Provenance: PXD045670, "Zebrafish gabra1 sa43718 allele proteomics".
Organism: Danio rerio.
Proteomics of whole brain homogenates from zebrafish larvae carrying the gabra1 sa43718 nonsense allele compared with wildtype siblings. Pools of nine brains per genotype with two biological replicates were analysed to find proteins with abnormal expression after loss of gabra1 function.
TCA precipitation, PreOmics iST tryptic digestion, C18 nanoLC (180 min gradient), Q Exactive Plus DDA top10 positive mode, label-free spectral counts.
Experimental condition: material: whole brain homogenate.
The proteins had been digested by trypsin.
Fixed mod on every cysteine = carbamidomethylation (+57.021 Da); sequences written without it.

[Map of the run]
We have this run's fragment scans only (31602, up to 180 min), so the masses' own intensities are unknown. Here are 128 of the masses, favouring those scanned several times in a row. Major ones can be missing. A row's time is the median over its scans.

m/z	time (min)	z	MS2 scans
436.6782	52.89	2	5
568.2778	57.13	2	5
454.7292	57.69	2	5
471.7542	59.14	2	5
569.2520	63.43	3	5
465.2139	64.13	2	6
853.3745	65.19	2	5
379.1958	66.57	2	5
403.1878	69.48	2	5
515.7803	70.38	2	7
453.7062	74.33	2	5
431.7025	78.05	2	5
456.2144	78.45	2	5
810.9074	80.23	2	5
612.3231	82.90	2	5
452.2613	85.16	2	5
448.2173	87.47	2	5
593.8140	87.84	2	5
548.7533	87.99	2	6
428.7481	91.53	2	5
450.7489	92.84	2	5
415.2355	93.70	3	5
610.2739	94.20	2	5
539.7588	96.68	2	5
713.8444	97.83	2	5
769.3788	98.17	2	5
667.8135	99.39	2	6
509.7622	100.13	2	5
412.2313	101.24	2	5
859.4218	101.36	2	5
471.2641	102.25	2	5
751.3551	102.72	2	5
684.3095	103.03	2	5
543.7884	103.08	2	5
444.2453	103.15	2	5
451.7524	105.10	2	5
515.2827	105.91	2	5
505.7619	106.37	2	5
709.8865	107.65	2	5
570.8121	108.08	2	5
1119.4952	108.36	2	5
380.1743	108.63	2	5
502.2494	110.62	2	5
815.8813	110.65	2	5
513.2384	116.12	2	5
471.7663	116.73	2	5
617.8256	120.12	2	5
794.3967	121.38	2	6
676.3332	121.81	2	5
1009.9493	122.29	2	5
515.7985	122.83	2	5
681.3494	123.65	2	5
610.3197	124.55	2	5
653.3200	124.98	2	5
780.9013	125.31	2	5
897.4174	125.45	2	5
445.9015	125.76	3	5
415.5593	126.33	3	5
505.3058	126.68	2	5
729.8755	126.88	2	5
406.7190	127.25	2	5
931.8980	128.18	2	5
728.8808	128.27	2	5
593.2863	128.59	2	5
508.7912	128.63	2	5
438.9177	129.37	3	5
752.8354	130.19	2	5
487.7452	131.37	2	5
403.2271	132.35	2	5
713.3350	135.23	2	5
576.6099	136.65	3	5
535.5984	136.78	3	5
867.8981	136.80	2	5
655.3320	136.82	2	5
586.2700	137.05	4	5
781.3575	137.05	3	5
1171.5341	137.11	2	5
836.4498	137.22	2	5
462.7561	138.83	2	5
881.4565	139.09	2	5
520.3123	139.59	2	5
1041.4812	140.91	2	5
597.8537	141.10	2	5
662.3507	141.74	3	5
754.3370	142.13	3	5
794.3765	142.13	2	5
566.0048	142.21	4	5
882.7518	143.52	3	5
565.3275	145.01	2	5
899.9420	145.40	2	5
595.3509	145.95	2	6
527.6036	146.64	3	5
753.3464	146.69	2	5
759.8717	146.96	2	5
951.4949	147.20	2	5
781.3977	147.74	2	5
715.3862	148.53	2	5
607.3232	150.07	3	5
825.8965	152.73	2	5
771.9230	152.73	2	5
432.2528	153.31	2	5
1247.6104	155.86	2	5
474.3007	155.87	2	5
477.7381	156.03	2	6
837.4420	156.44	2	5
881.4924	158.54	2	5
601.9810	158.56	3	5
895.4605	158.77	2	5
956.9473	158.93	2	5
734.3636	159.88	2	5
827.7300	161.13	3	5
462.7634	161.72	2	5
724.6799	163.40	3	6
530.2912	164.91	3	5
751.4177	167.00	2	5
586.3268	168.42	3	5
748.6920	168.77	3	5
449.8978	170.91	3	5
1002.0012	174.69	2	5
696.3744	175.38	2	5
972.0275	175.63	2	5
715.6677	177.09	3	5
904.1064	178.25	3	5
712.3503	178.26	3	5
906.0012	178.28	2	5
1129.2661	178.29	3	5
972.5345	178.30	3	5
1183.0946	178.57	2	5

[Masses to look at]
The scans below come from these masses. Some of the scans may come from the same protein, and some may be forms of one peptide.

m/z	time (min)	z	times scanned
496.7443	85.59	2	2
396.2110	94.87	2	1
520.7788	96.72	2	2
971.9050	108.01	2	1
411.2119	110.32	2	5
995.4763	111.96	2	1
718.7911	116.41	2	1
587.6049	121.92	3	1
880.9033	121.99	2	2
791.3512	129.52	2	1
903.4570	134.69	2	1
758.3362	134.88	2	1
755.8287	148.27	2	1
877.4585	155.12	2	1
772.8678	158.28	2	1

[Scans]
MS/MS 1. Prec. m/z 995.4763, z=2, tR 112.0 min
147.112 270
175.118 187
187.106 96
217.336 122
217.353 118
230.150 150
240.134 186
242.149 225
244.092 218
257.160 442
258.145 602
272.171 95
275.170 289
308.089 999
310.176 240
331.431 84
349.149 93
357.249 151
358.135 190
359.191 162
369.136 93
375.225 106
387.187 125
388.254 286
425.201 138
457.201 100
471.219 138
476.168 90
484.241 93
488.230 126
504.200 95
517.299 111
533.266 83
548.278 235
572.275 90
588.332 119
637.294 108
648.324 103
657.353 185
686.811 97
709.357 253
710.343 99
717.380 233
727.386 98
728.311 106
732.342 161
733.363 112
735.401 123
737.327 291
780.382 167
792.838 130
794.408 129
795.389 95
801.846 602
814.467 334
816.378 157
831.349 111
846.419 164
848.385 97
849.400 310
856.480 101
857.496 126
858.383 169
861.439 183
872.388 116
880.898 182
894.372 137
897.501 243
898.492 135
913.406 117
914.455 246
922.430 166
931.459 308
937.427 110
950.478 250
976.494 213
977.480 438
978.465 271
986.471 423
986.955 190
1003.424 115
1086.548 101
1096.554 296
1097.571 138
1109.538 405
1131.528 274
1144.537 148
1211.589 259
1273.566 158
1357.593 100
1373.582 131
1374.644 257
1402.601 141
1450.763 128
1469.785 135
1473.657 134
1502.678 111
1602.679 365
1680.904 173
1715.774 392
Assignment: TKEEQYDHLEEAEIQK (prob. 99%)
Protein: Heat shock 70 kDa protein 4 (hspa4b, Q7ZUM5)
Annotation:
- 258.145: y2-17
- 801.846: b13^2+
- 257.160: y2-18
- 986.471: prec-18^2+
- 1715.774: b14
- 1602.679: b13
- 1096.554: y9
- 737.327: b12^2+
- 275.170: y2
- 388.254: y3
- 147.112: y1
- 1211.589: y10
- 1374.644: y11
- 717.380: y6
- 242.149: int IQ
- 986.955: prec-17^2+
- 880.898: y14^2+
- 858.383: b14^2+
- 922.430: b15^2+
- 846.419: y7
- 359.191: b3
- 1273.566: b10
- 816.378: y13^2+
- 230.150: b2
- 1144.537: b9
- 1402.601: b11
- 894.372: b7
- 1473.657: b12
- 792.838: b13-18^2+
- 488.230: b4
- 387.187: int KEE
- 588.332: y5
- 913.406: b15-18^2+
- 872.388: y14-17^2+
- 517.299: y4
- 637.294: b10^2+
- 728.311: b12-18^2+

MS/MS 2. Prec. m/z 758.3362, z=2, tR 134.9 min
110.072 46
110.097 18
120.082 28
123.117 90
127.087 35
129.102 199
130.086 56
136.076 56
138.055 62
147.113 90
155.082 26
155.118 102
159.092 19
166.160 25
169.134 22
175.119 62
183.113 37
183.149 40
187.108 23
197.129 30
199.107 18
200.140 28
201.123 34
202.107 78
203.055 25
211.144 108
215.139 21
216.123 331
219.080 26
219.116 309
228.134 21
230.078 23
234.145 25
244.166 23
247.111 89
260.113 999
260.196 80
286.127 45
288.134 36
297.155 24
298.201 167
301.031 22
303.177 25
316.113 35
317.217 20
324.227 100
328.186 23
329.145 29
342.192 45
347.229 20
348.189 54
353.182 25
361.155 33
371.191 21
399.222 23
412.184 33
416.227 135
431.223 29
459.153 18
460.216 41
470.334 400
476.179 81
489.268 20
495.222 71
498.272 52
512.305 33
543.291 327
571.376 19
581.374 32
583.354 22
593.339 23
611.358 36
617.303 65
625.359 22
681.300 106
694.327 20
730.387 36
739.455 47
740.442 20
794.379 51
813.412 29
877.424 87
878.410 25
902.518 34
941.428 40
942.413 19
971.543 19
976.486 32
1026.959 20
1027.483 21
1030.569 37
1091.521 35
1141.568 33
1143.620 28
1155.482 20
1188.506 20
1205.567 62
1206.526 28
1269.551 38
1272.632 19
Assignment: M[Oxidation]VNDVM[Dioxidation]IWMNSK (prob. 20%); else M[Oxidation]VNDVMIWM[Dioxidation]NSK (prob. 10%)
The site of the modification is ambiguous.
Protein: Heat shock 70 kDa protein 4 (hspa4b, Q7ZUM5), if the peptide is right
Annotation, taking the likeliest candidate:
- 219.116: a2
- 129.102: y1-18
- 147.113: y1
- 247.111: b2
- 476.179: b4
- 130.086: y1-17
- 348.189: y3
- 941.428: y7
- 1269.551: y10
- 183.113: b2-64
- 412.184: b4-64
- 361.155: b3
- 234.145: y2
- 297.155: b3-64
- 159.092: immonium W
- 459.153: b4-17

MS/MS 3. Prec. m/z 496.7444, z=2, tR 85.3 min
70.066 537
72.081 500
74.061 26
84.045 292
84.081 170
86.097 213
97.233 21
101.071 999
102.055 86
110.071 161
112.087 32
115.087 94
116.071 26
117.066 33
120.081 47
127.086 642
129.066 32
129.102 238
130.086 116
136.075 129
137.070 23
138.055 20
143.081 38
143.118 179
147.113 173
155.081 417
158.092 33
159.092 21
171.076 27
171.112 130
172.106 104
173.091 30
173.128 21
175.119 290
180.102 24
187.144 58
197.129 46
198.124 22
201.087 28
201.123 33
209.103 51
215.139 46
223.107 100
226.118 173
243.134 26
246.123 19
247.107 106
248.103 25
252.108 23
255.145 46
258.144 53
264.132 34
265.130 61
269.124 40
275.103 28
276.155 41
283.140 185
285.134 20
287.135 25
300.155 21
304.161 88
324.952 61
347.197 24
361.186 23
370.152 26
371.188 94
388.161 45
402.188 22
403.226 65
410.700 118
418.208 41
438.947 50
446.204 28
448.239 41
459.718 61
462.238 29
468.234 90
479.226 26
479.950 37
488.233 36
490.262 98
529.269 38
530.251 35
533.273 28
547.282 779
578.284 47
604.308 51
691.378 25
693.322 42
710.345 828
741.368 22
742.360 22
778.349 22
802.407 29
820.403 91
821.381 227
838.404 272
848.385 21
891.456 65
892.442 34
Assignment: GPQYGSVER (prob. 99%)
Protein: Protein kinase C and casein kinase substrate in neurons protein 1a isoform X1 (pacsin1a, A0A8M2B8T7)
Annotation:
- 101.071: immonium Q
- 710.345: y6
- 547.282: y5
- 127.086: a2
- 70.066: immonium P
- 72.081: immonium V
- 155.081: b2
- 84.045: immonium E-18
- 175.119: y1
- 838.404: y7
- 821.381: y7-17
- 283.140: b3
- 226.118: int PQ
- 136.075: immonium Y
- 410.700: y7-18^2+
- 490.262: y4
- 468.234: y8^2+
- 304.161: y2
- 102.055: immonium E
- 403.226: y3
- 265.130: b3-18
- 459.718: y8-17^2+
- 255.145: a3
- 693.322: y6-17
- 418.208: a4
- 529.269: y5-18
- 488.233: prec-17^2+
- 530.251: y5-17
- 158.092: y1-17
- 112.087: immonium R-17
- 446.204: b4
- 287.135: y2-17
- 137.070: b2-18
- 198.124: int PQ-28

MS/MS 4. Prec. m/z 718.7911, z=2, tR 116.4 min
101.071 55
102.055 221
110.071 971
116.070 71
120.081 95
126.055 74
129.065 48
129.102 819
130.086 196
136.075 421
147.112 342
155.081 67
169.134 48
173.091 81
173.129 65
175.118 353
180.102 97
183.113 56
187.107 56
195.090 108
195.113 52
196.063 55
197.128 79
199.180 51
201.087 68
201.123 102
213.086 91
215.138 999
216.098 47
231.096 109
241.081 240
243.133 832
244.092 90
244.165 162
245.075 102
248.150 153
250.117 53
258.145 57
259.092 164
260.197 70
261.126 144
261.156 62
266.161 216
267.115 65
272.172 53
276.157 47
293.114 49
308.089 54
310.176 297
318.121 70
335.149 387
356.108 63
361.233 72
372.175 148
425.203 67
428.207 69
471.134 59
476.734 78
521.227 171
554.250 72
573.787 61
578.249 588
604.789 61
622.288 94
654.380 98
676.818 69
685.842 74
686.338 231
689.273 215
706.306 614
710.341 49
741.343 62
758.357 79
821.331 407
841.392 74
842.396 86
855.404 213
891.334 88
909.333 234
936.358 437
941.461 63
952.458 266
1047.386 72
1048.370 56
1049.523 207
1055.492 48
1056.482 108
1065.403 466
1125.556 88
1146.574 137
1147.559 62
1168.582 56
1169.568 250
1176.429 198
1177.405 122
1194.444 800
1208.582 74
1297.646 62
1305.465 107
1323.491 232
Assignment: IEEEDDQGWCR (prob. 99%)
Protein: Protein kinase C and casein kinase substrate in neurons protein 1a isoform X1 (pacsin1a, A0A8M2B8T7)
Annotation:
- 215.138: a2
- 243.133: b2
- 1194.444: y9
- 706.306: y5
- 578.249: y4
- 1065.403: y8
- 936.358: y7
- 821.331: y6
- 335.149: y2
- 175.118: y1
- 241.081: int EE-18
- 1323.491: y10
- 102.055: immonium E
- 689.273: y5-17
- 1176.429: y9-18
- 521.227: y3
- 259.092: int EE
- 372.175: b3
- 231.096: int EE-28
- 1305.465: y10-18
- 245.075: int ED
- 244.092: int DQ
- 1047.386: y8-18
- 318.121: y2-17
- 1048.370: y8-17
- 101.071: immonium Q
- 216.098: int DQ-28

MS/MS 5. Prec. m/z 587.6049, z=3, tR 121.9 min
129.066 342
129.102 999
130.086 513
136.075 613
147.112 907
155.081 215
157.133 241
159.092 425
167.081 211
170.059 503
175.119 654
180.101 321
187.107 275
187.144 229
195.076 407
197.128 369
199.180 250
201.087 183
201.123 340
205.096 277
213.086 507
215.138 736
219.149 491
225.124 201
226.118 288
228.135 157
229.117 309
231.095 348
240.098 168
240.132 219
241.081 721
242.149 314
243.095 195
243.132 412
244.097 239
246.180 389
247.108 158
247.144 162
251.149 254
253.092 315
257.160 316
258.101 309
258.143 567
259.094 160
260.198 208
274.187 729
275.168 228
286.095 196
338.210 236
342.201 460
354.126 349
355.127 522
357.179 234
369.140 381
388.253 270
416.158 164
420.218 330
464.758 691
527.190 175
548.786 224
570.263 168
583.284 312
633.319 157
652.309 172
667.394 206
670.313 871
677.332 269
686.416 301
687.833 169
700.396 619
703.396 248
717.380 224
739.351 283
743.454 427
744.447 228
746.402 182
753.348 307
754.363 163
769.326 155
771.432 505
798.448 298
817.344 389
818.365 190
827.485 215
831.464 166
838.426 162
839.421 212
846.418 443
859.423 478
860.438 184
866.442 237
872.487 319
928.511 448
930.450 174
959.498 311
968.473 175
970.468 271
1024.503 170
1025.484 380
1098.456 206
Relative to scan 1, this peptide measures about 229.15 Da lighter. The peaks in common include scan 1's y1, y2, y3, y6 and y7.
Assignment: EEQYDHLEEAEIQK (prob. 99%)
Protein: Heat shock 70 kDa protein 4 (hspa4b, Q7ZUM5)
Annotation:
- 129.102: y1-18
- 147.112: y1
- 241.081: b2-18
- 136.075: immonium Y
- 258.143: y2-17
- 130.086: y1-17
- 846.418: y7
- 369.140: b3-18
- 231.095: a2
- 257.160: y2-18
- 959.498: y8
- 388.253: y3
- 275.168: y2
- 717.380: y6
- 548.786: y9^2+
- 687.833: y11^2+
- 259.094: b2

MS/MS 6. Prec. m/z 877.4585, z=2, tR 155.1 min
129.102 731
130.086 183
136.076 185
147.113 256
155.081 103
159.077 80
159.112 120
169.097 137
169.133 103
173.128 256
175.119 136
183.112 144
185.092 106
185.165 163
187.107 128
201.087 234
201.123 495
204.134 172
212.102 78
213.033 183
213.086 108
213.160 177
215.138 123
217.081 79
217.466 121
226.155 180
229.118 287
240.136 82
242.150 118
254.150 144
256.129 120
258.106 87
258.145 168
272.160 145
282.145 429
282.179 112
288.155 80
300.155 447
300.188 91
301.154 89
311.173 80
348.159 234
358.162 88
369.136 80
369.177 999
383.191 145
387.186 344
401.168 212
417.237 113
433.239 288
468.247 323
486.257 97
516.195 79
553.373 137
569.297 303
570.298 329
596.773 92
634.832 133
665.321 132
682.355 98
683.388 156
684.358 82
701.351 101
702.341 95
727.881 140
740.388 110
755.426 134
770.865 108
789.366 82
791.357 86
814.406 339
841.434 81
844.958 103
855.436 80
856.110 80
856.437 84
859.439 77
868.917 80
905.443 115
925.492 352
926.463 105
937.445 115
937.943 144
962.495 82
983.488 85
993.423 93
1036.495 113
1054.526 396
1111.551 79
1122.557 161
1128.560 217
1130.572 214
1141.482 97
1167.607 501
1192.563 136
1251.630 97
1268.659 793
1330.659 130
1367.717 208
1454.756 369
Assignment: [Acetyl]-ASVSVTLENQLHSAQK (prob. 99%)
Protein: Coiled-coil domain-containing protein 92 isoform X1 (ccdc92, A0AC58G838)
Annotation:
- 369.177: b4-18
- 1268.659: y11
- 129.102: y1-18
- 1167.607: y10
- 201.123: int VT
- 300.155: b3
- 282.145: b3-18
- 1054.526: y9
- 1454.756: y13
- 925.492: y8
- 387.186: b4
- 570.298: y5
- 468.247: b5-18
- 569.297: b6-18
- 433.239: y4
- 147.113: y1
- 173.128: int VT-28
- 201.087: b2
- 1367.717: y12
- 130.086: y1-17
- 258.145: y2-17
- 683.388: y6
- 272.160: a3
- 183.112: int VT-18
- 727.881: y13^2+
- 169.097: int SV-18
- 634.832: y11^2+
- 187.107: int SV
- 215.138: int TL
- 159.112: int SV-28
- 242.150: int QL
- 1251.630: y11-17
- 486.257: b5
- 159.077: int SA
- 288.155: int SVT

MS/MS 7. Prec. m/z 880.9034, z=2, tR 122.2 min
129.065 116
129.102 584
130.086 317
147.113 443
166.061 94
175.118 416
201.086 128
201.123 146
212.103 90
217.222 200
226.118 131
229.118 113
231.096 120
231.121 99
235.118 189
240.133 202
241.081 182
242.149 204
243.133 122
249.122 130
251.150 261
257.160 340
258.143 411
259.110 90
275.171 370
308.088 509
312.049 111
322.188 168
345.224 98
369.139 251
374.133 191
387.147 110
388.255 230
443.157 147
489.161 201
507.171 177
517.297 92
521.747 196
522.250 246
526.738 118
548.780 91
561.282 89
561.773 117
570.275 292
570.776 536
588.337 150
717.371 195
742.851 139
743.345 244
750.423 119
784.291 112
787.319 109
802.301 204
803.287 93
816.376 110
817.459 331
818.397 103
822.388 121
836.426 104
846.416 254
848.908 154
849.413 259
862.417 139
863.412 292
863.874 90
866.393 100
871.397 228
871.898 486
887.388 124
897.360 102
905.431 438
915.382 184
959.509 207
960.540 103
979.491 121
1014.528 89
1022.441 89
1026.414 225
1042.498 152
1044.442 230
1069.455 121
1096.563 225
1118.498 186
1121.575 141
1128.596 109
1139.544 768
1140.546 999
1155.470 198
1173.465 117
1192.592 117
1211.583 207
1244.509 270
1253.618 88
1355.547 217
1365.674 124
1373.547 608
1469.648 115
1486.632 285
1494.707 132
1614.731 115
The same neutral mass as scan 5, in a different charge state and at about the same time. Recurring here: that scan's y1, y2, y3, y6, y7, y8 and y9^2+.
Assignment: EEQYDHLEEAEIQK (prob. 99%)
Protein: Heat shock 70 kDa protein 4 (hspa4b, Q7ZUM5)
Annotation:
- 1373.547: b11
- 129.102: y1-18
- 871.898: prec-18^2+
- 147.113: y1
- 258.143: y2-17
- 275.171: y2
- 257.160: y2-18
- 130.086: y1-17
- 1486.632: b12
- 1244.509: b10
- 846.416: y7
- 369.139: b3-18
- 743.345: y12-17^2+
- 388.255: y3
- 1044.442: b8
- 1096.563: y9
- 1026.414: b8-18
- 1355.547: b11-18
- 1211.583: y10
- 959.509: y8
- 802.301: b6
- 1155.470: b9-18
- 717.371: y6
- 915.382: b7
- 241.081: b2-18
- 588.337: y5
- 742.851: y12-18^2+
- 887.388: a7
- 231.096: a2
- 1173.465: b9
- 1614.731: y13-17
- 784.291: b6-18
- 387.147: b3
- 816.376: y13^2+
- 897.360: b7-18
- 517.297: y4
- 548.780: y9^2+
Probable co-eluting peptide: EFDDLPHSEQSEAVR [z=2] - y1 175.118, y3 345.224, b4 507.171, y7 818.397, y8 905.431, y10 1139.544

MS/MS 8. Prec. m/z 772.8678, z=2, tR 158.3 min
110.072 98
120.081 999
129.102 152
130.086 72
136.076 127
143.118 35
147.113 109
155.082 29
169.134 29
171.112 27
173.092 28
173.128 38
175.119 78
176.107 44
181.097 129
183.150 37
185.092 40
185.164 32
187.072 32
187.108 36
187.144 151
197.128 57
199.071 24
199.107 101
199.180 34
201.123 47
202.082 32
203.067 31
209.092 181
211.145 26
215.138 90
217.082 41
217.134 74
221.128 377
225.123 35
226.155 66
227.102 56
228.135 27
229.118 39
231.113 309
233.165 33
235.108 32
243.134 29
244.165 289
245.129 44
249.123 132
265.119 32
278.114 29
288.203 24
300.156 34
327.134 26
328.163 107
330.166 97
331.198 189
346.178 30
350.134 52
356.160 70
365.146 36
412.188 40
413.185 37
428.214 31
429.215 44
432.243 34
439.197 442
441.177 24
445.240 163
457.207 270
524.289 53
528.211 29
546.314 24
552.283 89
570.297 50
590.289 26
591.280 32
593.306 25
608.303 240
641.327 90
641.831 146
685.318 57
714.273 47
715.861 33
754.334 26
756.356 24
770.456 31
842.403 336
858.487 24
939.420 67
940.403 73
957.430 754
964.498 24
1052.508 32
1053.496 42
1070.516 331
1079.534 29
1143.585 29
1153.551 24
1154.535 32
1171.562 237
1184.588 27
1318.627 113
Assignment: EPFTLDAYYNSPK (prob. 99%)
Protein: Heat shock 70 kDa protein 4 (hspa4b, Q7ZUM5)
Annotation:
- 120.081: immonium F
- 957.430: y8
- 221.128: int FT-28
- 842.403: y7
- 1070.516: y9
- 231.113: int FT-18
- 244.165: y2
- 457.207: b4-18
- 608.303: y5
- 1171.562: y10
- 331.198: y3
- 209.092: b2-18
- 445.240: y4
- 129.102: y1-18
- 187.144: int TL-28
- 249.123: int FT
- 136.076: immonium Y
- 1318.627: y11
- 147.113: y1
- 199.107: a2
- 330.166: int TLD
- 215.138: int TL
- 217.134: int PF-28
- 940.403: y8-17
- 130.086: y1-17
- 356.160: b3-18
- 939.420: y8-18
- 226.155: y2-18
- 197.128: int TL-18
- 685.318: b6-18
- 227.102: b2
- 350.134: int DAY
- 570.297: b5-18
- 201.123: int LD-28
- 245.129: int PF
- 1053.496: y9-17
- 185.092: int SP
- 229.118: int LD
- 365.146: int YNS
- 300.156: int LDA
- 1052.508: y9-18
- 187.072: int DA
- 202.082: int NS
- 591.280: y5-17
- 1154.535: y10-17
- 235.108: int AY
- 428.214: y4-17
- 346.178: a3
- 278.114: int YN
- 528.211: int YYNS
- 327.134: int YY
- 754.334: y6-17
- 590.289: y5-18
- 756.356: b7-18
- 1153.551: y10-18
- 441.177: int YYN

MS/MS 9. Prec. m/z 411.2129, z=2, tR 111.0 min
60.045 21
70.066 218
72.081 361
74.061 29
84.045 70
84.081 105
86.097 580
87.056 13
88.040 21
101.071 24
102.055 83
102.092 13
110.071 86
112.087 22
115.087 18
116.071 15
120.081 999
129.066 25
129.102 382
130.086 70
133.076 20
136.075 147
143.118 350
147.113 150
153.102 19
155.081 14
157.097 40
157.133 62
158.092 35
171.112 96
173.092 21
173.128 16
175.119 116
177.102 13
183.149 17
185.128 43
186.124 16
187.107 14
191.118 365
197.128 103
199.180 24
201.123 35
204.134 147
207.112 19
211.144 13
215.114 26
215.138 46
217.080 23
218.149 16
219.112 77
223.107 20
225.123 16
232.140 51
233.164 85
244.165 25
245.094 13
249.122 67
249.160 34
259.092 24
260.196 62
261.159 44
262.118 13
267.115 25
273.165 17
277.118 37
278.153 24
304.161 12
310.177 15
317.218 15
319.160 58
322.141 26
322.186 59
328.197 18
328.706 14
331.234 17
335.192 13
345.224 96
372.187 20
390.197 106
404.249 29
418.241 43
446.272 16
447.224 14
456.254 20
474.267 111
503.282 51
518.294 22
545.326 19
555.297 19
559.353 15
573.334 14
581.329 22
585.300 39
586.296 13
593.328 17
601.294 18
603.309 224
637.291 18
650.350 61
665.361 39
Assignment: AFEELGR (prob. 98%)
Protein: Heat shock 70 kDa protein 4 (hspa4b, Q7ZUM5)
Annotation:
- 120.081: immonium F
- 86.097: immonium L/I
- 191.118: a2
- 603.309: y5
- 175.119: y1
- 474.267: y4
- 345.224: y3
- 102.055: immonium E
- 219.112: b2
- 84.045: immonium E-18
- 232.140: y2
- 585.300: y5-18
- 158.092: y1-17
- 215.114: y2-17
- 112.087: immonium R-17
- 456.254: y4-18
- 328.197: y3-17
Probable co-eluting peptide: AVFLADGK [z=2] - y1 147.113, b2 171.112, y2 204.134, y3 319.160, y4 390.197, y5 503.282, y6 650.350

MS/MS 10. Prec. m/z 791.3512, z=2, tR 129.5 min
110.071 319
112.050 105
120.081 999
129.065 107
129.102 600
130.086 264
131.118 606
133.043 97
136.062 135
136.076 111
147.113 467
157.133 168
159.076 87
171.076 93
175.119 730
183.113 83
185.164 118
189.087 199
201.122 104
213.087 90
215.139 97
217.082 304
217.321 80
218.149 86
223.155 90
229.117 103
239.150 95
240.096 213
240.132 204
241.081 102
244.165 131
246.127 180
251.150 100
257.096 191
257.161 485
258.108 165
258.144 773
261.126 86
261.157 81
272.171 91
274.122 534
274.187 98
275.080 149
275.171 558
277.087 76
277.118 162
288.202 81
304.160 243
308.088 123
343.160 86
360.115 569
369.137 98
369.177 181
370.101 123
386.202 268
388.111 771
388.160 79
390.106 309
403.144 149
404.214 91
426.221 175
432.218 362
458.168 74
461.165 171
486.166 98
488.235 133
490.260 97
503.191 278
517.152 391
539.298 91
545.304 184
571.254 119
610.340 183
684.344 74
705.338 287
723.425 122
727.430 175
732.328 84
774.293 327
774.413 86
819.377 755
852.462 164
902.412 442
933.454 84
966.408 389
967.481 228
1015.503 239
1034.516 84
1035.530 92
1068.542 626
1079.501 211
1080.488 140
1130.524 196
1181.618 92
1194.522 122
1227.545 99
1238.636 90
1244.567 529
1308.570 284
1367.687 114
Assignment: LCNDLM[Oxidation]NCLQER (prob. 90%)
Protein: Protein kinase C and casein kinase substrate in neurons protein 1a isoform X1 (pacsin1a, A0A8M2B8T7)
Annotation:
- 819.377: y6
- 175.119: y1
- 274.122: b2
- 1244.567: y10-64
- 902.412: y7-64
- 966.408: y7
- 432.218: y3
- 390.106: int CND
- 705.338: y5
- 1308.570: y10
- 503.191: b4
- 304.160: y2
- 1015.503: y8-64
- 1079.501: y8
- 1130.524: y9-64
- 545.304: y4
- 246.127: a2
- 1194.522: y9
- 486.166: b4-17
- 133.043: immonium C(cam)
- 343.160: int NDL
- 388.160: b3

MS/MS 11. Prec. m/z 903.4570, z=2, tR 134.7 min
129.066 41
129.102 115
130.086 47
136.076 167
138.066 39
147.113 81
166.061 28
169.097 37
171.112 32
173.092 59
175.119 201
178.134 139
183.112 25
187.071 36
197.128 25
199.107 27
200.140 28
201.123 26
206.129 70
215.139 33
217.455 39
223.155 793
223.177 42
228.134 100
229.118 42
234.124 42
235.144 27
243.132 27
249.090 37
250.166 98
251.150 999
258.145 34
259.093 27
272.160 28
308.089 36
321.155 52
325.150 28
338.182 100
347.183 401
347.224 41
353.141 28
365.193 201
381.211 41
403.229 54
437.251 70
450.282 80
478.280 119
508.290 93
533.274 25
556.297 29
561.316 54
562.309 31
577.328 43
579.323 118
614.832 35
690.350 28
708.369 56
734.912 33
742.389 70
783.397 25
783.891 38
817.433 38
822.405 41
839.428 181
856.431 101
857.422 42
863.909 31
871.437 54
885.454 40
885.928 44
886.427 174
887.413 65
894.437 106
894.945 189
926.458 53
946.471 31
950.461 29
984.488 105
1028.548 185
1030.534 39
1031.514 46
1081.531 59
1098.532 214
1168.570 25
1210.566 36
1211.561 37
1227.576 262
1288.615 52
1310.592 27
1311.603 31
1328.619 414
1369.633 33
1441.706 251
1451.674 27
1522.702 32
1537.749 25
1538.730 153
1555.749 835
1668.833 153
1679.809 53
Assignment: HLNLTENQNYAAVYR (prob. 90%)
Protein: Protein kinase C and casein kinase substrate in neurons protein 1a isoform X1 (pacsin1a, A0A8M2B8T7)
Annotation:
- 251.150: b2
- 1555.749: y13
- 223.155: a2
- 1328.619: y11
- 347.183: b3-18
- 1227.576: b10
- 1441.706: y12
- 1098.532: y9
- 175.119: y1
- 365.193: b3
- 894.945: prec-17^2+
- 136.076: immonium Y
- 1668.833: y14
- 1538.730: y13-17
- 478.280: b4
- 579.323: b5
- 894.437: prec-18^2+
- 984.488: y8
- 856.431: y7
- 338.182: y2
- 228.134: int LN
- 508.290: y4
- 450.282: a4
- 742.389: y6
- 437.251: y3
- 708.369: b6
- 561.316: b5-18
- 321.155: y2-17
- 822.405: b7
- 215.139: int LT
- 171.112: int AV
- 1311.603: y11-17
- 950.461: b8
- 200.140: int LN-28
- 690.350: b6-18
- 197.128: int LT-18
- 1537.749: y13-18

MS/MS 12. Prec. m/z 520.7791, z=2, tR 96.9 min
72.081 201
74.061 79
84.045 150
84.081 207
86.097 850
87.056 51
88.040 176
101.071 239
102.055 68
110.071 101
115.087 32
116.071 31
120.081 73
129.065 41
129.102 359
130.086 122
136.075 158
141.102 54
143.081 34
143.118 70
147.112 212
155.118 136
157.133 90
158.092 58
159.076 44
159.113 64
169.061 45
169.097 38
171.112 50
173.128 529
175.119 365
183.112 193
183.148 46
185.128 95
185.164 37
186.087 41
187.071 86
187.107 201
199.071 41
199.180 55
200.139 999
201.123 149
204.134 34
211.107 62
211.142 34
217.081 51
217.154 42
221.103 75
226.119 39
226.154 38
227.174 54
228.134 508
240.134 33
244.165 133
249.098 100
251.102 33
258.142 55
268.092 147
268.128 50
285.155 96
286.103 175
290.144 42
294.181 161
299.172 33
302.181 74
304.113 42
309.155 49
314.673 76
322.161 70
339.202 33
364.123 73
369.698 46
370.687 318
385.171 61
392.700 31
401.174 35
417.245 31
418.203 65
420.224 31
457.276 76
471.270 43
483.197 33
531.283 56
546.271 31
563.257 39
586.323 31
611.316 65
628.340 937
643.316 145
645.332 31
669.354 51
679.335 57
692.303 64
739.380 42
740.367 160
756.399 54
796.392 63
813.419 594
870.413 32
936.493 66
Assignment: NLGQPIQDR (prob. 99%)
Protein: Heat shock 70 kDa protein 4 (hspa4b, Q7ZUM5)
Annotation:
- 200.139: a2
- 628.340: y5
- 86.097: immonium L/I
- 813.419: y7
- 228.134: b2
- 175.119: y1
- 101.071: immonium Q
- 88.040: immonium D
- 84.045: immonium Q-17
- 285.155: b3
- 314.673: y5^2+
- 143.118: int LG-28
- 418.203: y3
- 611.316: y5-17
- 796.392: y7-17
- 211.107: b2-17
- 158.092: y1-17
- 531.283: y4
- 756.399: y6
- 87.056: a1
- 171.112: int LG
- 268.128: b3-17
- 369.698: y6-18^2+
- 183.148: int PI-28
- 290.144: y2
- 186.087: int GQ
- 226.119: int QP
- 401.174: y3-17
- 211.142: int PI
- 299.172: int LGQ
- 339.202: int QPI

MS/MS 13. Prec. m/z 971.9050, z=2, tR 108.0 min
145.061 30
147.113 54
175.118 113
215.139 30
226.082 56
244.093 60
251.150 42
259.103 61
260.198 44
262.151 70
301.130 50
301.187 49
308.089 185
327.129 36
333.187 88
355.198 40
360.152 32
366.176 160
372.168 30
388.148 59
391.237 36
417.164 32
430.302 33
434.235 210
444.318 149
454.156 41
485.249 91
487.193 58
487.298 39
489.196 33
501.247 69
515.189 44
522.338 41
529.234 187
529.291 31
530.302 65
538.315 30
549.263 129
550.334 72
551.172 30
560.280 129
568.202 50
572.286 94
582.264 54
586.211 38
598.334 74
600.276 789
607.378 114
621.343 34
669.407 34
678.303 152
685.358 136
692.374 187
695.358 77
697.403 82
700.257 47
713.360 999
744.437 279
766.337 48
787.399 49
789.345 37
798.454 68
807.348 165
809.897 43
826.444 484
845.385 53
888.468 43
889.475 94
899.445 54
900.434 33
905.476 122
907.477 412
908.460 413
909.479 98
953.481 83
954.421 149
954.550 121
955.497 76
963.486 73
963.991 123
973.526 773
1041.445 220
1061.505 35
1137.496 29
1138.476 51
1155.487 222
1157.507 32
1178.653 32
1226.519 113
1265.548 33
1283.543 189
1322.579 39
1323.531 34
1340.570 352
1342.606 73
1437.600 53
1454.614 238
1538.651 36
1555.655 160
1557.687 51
Assignment: SGNETNGGANSFEEDTASR (prob. 99%)
Protein: Protein kinase C and casein kinase substrate in neurons protein 1a isoform X1 (pacsin1a, A0A8M2B8T7)
Annotation:
- 1340.570: y13
- 1454.614: y14
- 1155.487: y10
- 1041.445: y9
- 434.235: y4
- 1283.543: y12
- 807.348: y7
- 1555.655: y15
- 678.303: y6
- 954.421: y8
- 549.263: y5
- 175.118: y1
- 1226.519: y11
- 333.187: y3
- 262.151: y2
- 259.103: b3
- 388.148: b4
- 1437.600: y14-17
- 1138.476: y10-17
- 700.257: b8-17
- 1322.579: y13-18
- 586.211: b6-17
- 789.345: y7-18
- 1538.651: y15-17
- 1323.531: y13-17
- 489.196: b5
- 1265.548: y12-18
- 360.152: a4
- 417.164: int EDTA
- 145.061: b2
- 1137.496: y10-18

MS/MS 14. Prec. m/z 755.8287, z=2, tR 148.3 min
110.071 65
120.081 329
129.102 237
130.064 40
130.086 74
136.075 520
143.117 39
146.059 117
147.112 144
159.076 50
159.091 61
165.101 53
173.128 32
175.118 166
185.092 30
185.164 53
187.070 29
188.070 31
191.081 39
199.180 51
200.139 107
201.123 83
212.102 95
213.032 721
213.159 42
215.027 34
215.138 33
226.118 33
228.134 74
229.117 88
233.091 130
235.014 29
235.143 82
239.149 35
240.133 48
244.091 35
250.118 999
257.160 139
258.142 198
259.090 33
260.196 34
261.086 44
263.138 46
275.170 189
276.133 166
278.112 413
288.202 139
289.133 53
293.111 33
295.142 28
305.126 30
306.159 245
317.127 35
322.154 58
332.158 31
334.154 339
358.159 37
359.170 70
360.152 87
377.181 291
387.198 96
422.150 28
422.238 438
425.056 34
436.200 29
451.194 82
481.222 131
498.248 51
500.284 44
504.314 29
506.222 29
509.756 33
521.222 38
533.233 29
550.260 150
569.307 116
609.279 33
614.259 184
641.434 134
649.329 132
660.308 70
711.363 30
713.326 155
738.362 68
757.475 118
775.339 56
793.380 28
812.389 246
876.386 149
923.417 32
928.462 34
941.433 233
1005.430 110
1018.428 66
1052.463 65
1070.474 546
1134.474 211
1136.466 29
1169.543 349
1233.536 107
Assignment: NYVEEYVYEM[Oxidation]R (prob. 99%)
Protein: Heat shock 70 kDa protein 4 (hspa4b, Q7ZUM5)
Annotation:
- 250.118: a2
- 1070.474: y8-64
- 136.075: immonium Y
- 278.112: b2
- 1169.543: y9-64
- 377.181: b3
- 812.389: y6-64
- 941.433: y7-64
- 1134.474: y8
- 614.259: y4
- 175.118: y1
- 713.326: y5
- 550.260: y4-64
- 876.386: y6
- 649.329: y5-64
- 1005.430: y7
- 1233.536: y9
- 387.198: y3-64
- 360.152: b3-17
- 451.194: y3
- 359.170: b3-18
- 322.154: y2
- 261.086: b2-17
- 521.222: int YVEE
- 358.159: int VEE
- 305.126: y2-17
- 506.222: b4

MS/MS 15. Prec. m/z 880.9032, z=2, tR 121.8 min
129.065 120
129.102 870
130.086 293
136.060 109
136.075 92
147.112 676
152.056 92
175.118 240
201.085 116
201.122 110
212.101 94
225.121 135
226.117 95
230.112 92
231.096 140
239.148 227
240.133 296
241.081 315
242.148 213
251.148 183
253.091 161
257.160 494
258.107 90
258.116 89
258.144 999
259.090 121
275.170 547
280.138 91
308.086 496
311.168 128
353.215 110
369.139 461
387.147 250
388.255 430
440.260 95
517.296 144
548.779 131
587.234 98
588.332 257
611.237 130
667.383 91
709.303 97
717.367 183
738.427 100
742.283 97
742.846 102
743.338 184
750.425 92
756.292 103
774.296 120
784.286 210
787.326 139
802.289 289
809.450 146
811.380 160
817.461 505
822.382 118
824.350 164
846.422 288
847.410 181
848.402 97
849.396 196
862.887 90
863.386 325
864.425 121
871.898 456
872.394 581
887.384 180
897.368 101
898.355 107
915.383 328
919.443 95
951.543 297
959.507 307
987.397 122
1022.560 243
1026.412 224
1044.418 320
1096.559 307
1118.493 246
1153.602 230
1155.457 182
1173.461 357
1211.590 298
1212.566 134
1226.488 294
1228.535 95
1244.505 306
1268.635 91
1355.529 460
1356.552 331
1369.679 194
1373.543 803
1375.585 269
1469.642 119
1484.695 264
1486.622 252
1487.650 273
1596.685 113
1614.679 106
The same precursor as scan 7 and at about the same time. Recurring here: scan 7's y4, y5, y6, y7, y8, y9, y9^2+ and y10.
Assignment: EEQYDHLEEAEIQK (prob. 99%)
Protein: Heat shock 70 kDa protein 4 (hspa4b, Q7ZUM5)
Annotation:
- 258.144: y2-17
- 129.102: y1-18
- 1373.543: b11
- 147.112: y1
- 872.394: prec-17^2+
- 275.170: y2
- 257.160: y2-18
- 369.139: b3-18
- 1355.529: b11-18
- 871.898: prec-18^2+
- 388.255: y3
- 1173.461: b9
- 915.383: b7
- 1044.418: b8
- 241.081: b2-18
- 959.507: y8
- 1096.559: y9
- 1244.505: b10
- 1211.590: y10
- 1226.488: b10-18
- 130.086: y1-17
- 802.289: b6
- 846.422: y7
- 1484.695: y12-18
- 588.332: y5
- 1486.622: b12
- 387.147: b3
- 1026.412: b8-18
- 242.148: int IQ
- 784.286: b6-18
- 743.338: y12-17^2+
- 717.367: y6
- 251.148: int HL
- 1155.457: b9-18
- 887.384: a7
- 253.091: int DH
- 517.296: y4
- 231.096: a2
- 548.779: y9^2+
- 259.090: b2
- 774.296: a6
- 201.085: int EA
- 1596.685: b13-18
- 898.355: b7-17
- 1614.679: b13
- 742.846: y12-18^2+
- 897.368: b7-18
- 587.234: b9^2+
- 136.075: immonium Y
- 230.112: int EQ-28
- 258.107: int EQ

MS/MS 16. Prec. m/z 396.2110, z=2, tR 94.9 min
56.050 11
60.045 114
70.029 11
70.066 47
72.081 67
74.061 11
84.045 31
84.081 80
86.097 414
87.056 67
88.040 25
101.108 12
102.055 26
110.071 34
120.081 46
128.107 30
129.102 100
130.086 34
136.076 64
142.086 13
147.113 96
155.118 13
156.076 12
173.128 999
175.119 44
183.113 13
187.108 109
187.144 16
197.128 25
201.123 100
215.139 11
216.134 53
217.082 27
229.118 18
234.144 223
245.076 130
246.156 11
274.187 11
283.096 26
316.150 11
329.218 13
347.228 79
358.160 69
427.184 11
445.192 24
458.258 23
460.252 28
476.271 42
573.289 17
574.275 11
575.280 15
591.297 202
Assignment: SLDELSK (prob. 99%)
Protein: Protein kinase C and casein kinase substrate in neurons protein 1a isoform X1 (pacsin1a, A0A8M2B8T7)
Annotation:
- 173.128: a2
- 86.097: immonium L/I
- 234.144: y2
- 591.297: y5
- 245.076: int DE
- 60.045: a1
- 201.123: b2
- 129.102: y1-18
- 147.113: y1
- 84.081: immonium K-17
- 347.228: y3
- 358.160: int LDE
- 216.134: y2-18
- 476.271: y4
- 130.086: y1-17
- 84.045: immonium E-18
- 217.082: int DE-28
- 102.055: immonium E
- 88.040: immonium D
- 445.192: b4
- 458.258: y4-18
- 229.118: int LD
- 573.289: y5-18
- 329.218: y3-18
- 183.113: b2-18
- 101.108: immonium K
- 316.150: b3
- 427.184: b4-18
- 574.275: y5-17

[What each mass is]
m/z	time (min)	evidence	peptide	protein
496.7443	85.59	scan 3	GPQYGSVER	pacsin1a
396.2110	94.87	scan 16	SLDELSK	pacsin1a
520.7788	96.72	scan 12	NLGQPIQDR	hspa4b
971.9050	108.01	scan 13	SGNETNGGANSFEEDTASR	pacsin1a
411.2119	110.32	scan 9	AFEELGR	hspa4b
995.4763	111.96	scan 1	TKEEQYDHLEEAEIQK	hspa4b
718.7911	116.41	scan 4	IEEEDDQGWCR	pacsin1a
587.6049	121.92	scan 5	EEQYDHLEEAEIQK	hspa4b
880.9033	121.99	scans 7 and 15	EEQYDHLEEAEIQK	hspa4b
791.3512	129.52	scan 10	LCNDLM[Oxidation]NCLQER	pacsin1a
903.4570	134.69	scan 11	HLNLTENQNYAAVYR	pacsin1a
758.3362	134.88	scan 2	M[Oxidation]VNDVM[Dioxidation]IWMNSK (only a guess)	hspa4b, if the peptide is right
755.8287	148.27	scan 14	NYVEEYVYEM[Oxidation]R	hspa4b
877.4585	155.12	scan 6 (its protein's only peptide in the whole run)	[Acetyl]-ASVSVTLENQLHSAQK	ccdc92 (rests on one peptide)
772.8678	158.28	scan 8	EPFTLDAYYNSPK	hspa4b

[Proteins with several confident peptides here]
- Scans 1, 5, 7, 8, 9, 12, 14 and 15: 6 peptides of Heat shock 70 kDa protein 4 (hspa4b, Q7ZUM5). These scans cover residues 438-450, 621-631, 682-690, 700-706 and 720-735 of its 840 residues. Scan 2 may belong here too.
- Scans 3, 4, 10, 11, 13 and 16: 6 peptides of Protein kinase C and casein kinase substrate in neurons protein 1a isoform X1 (pacsin1a, A0A8M2B8T7). These scans cover residues 37-48, 73-81, 207-213, 250-264, 361-379 and 409-419 of its 438 residues.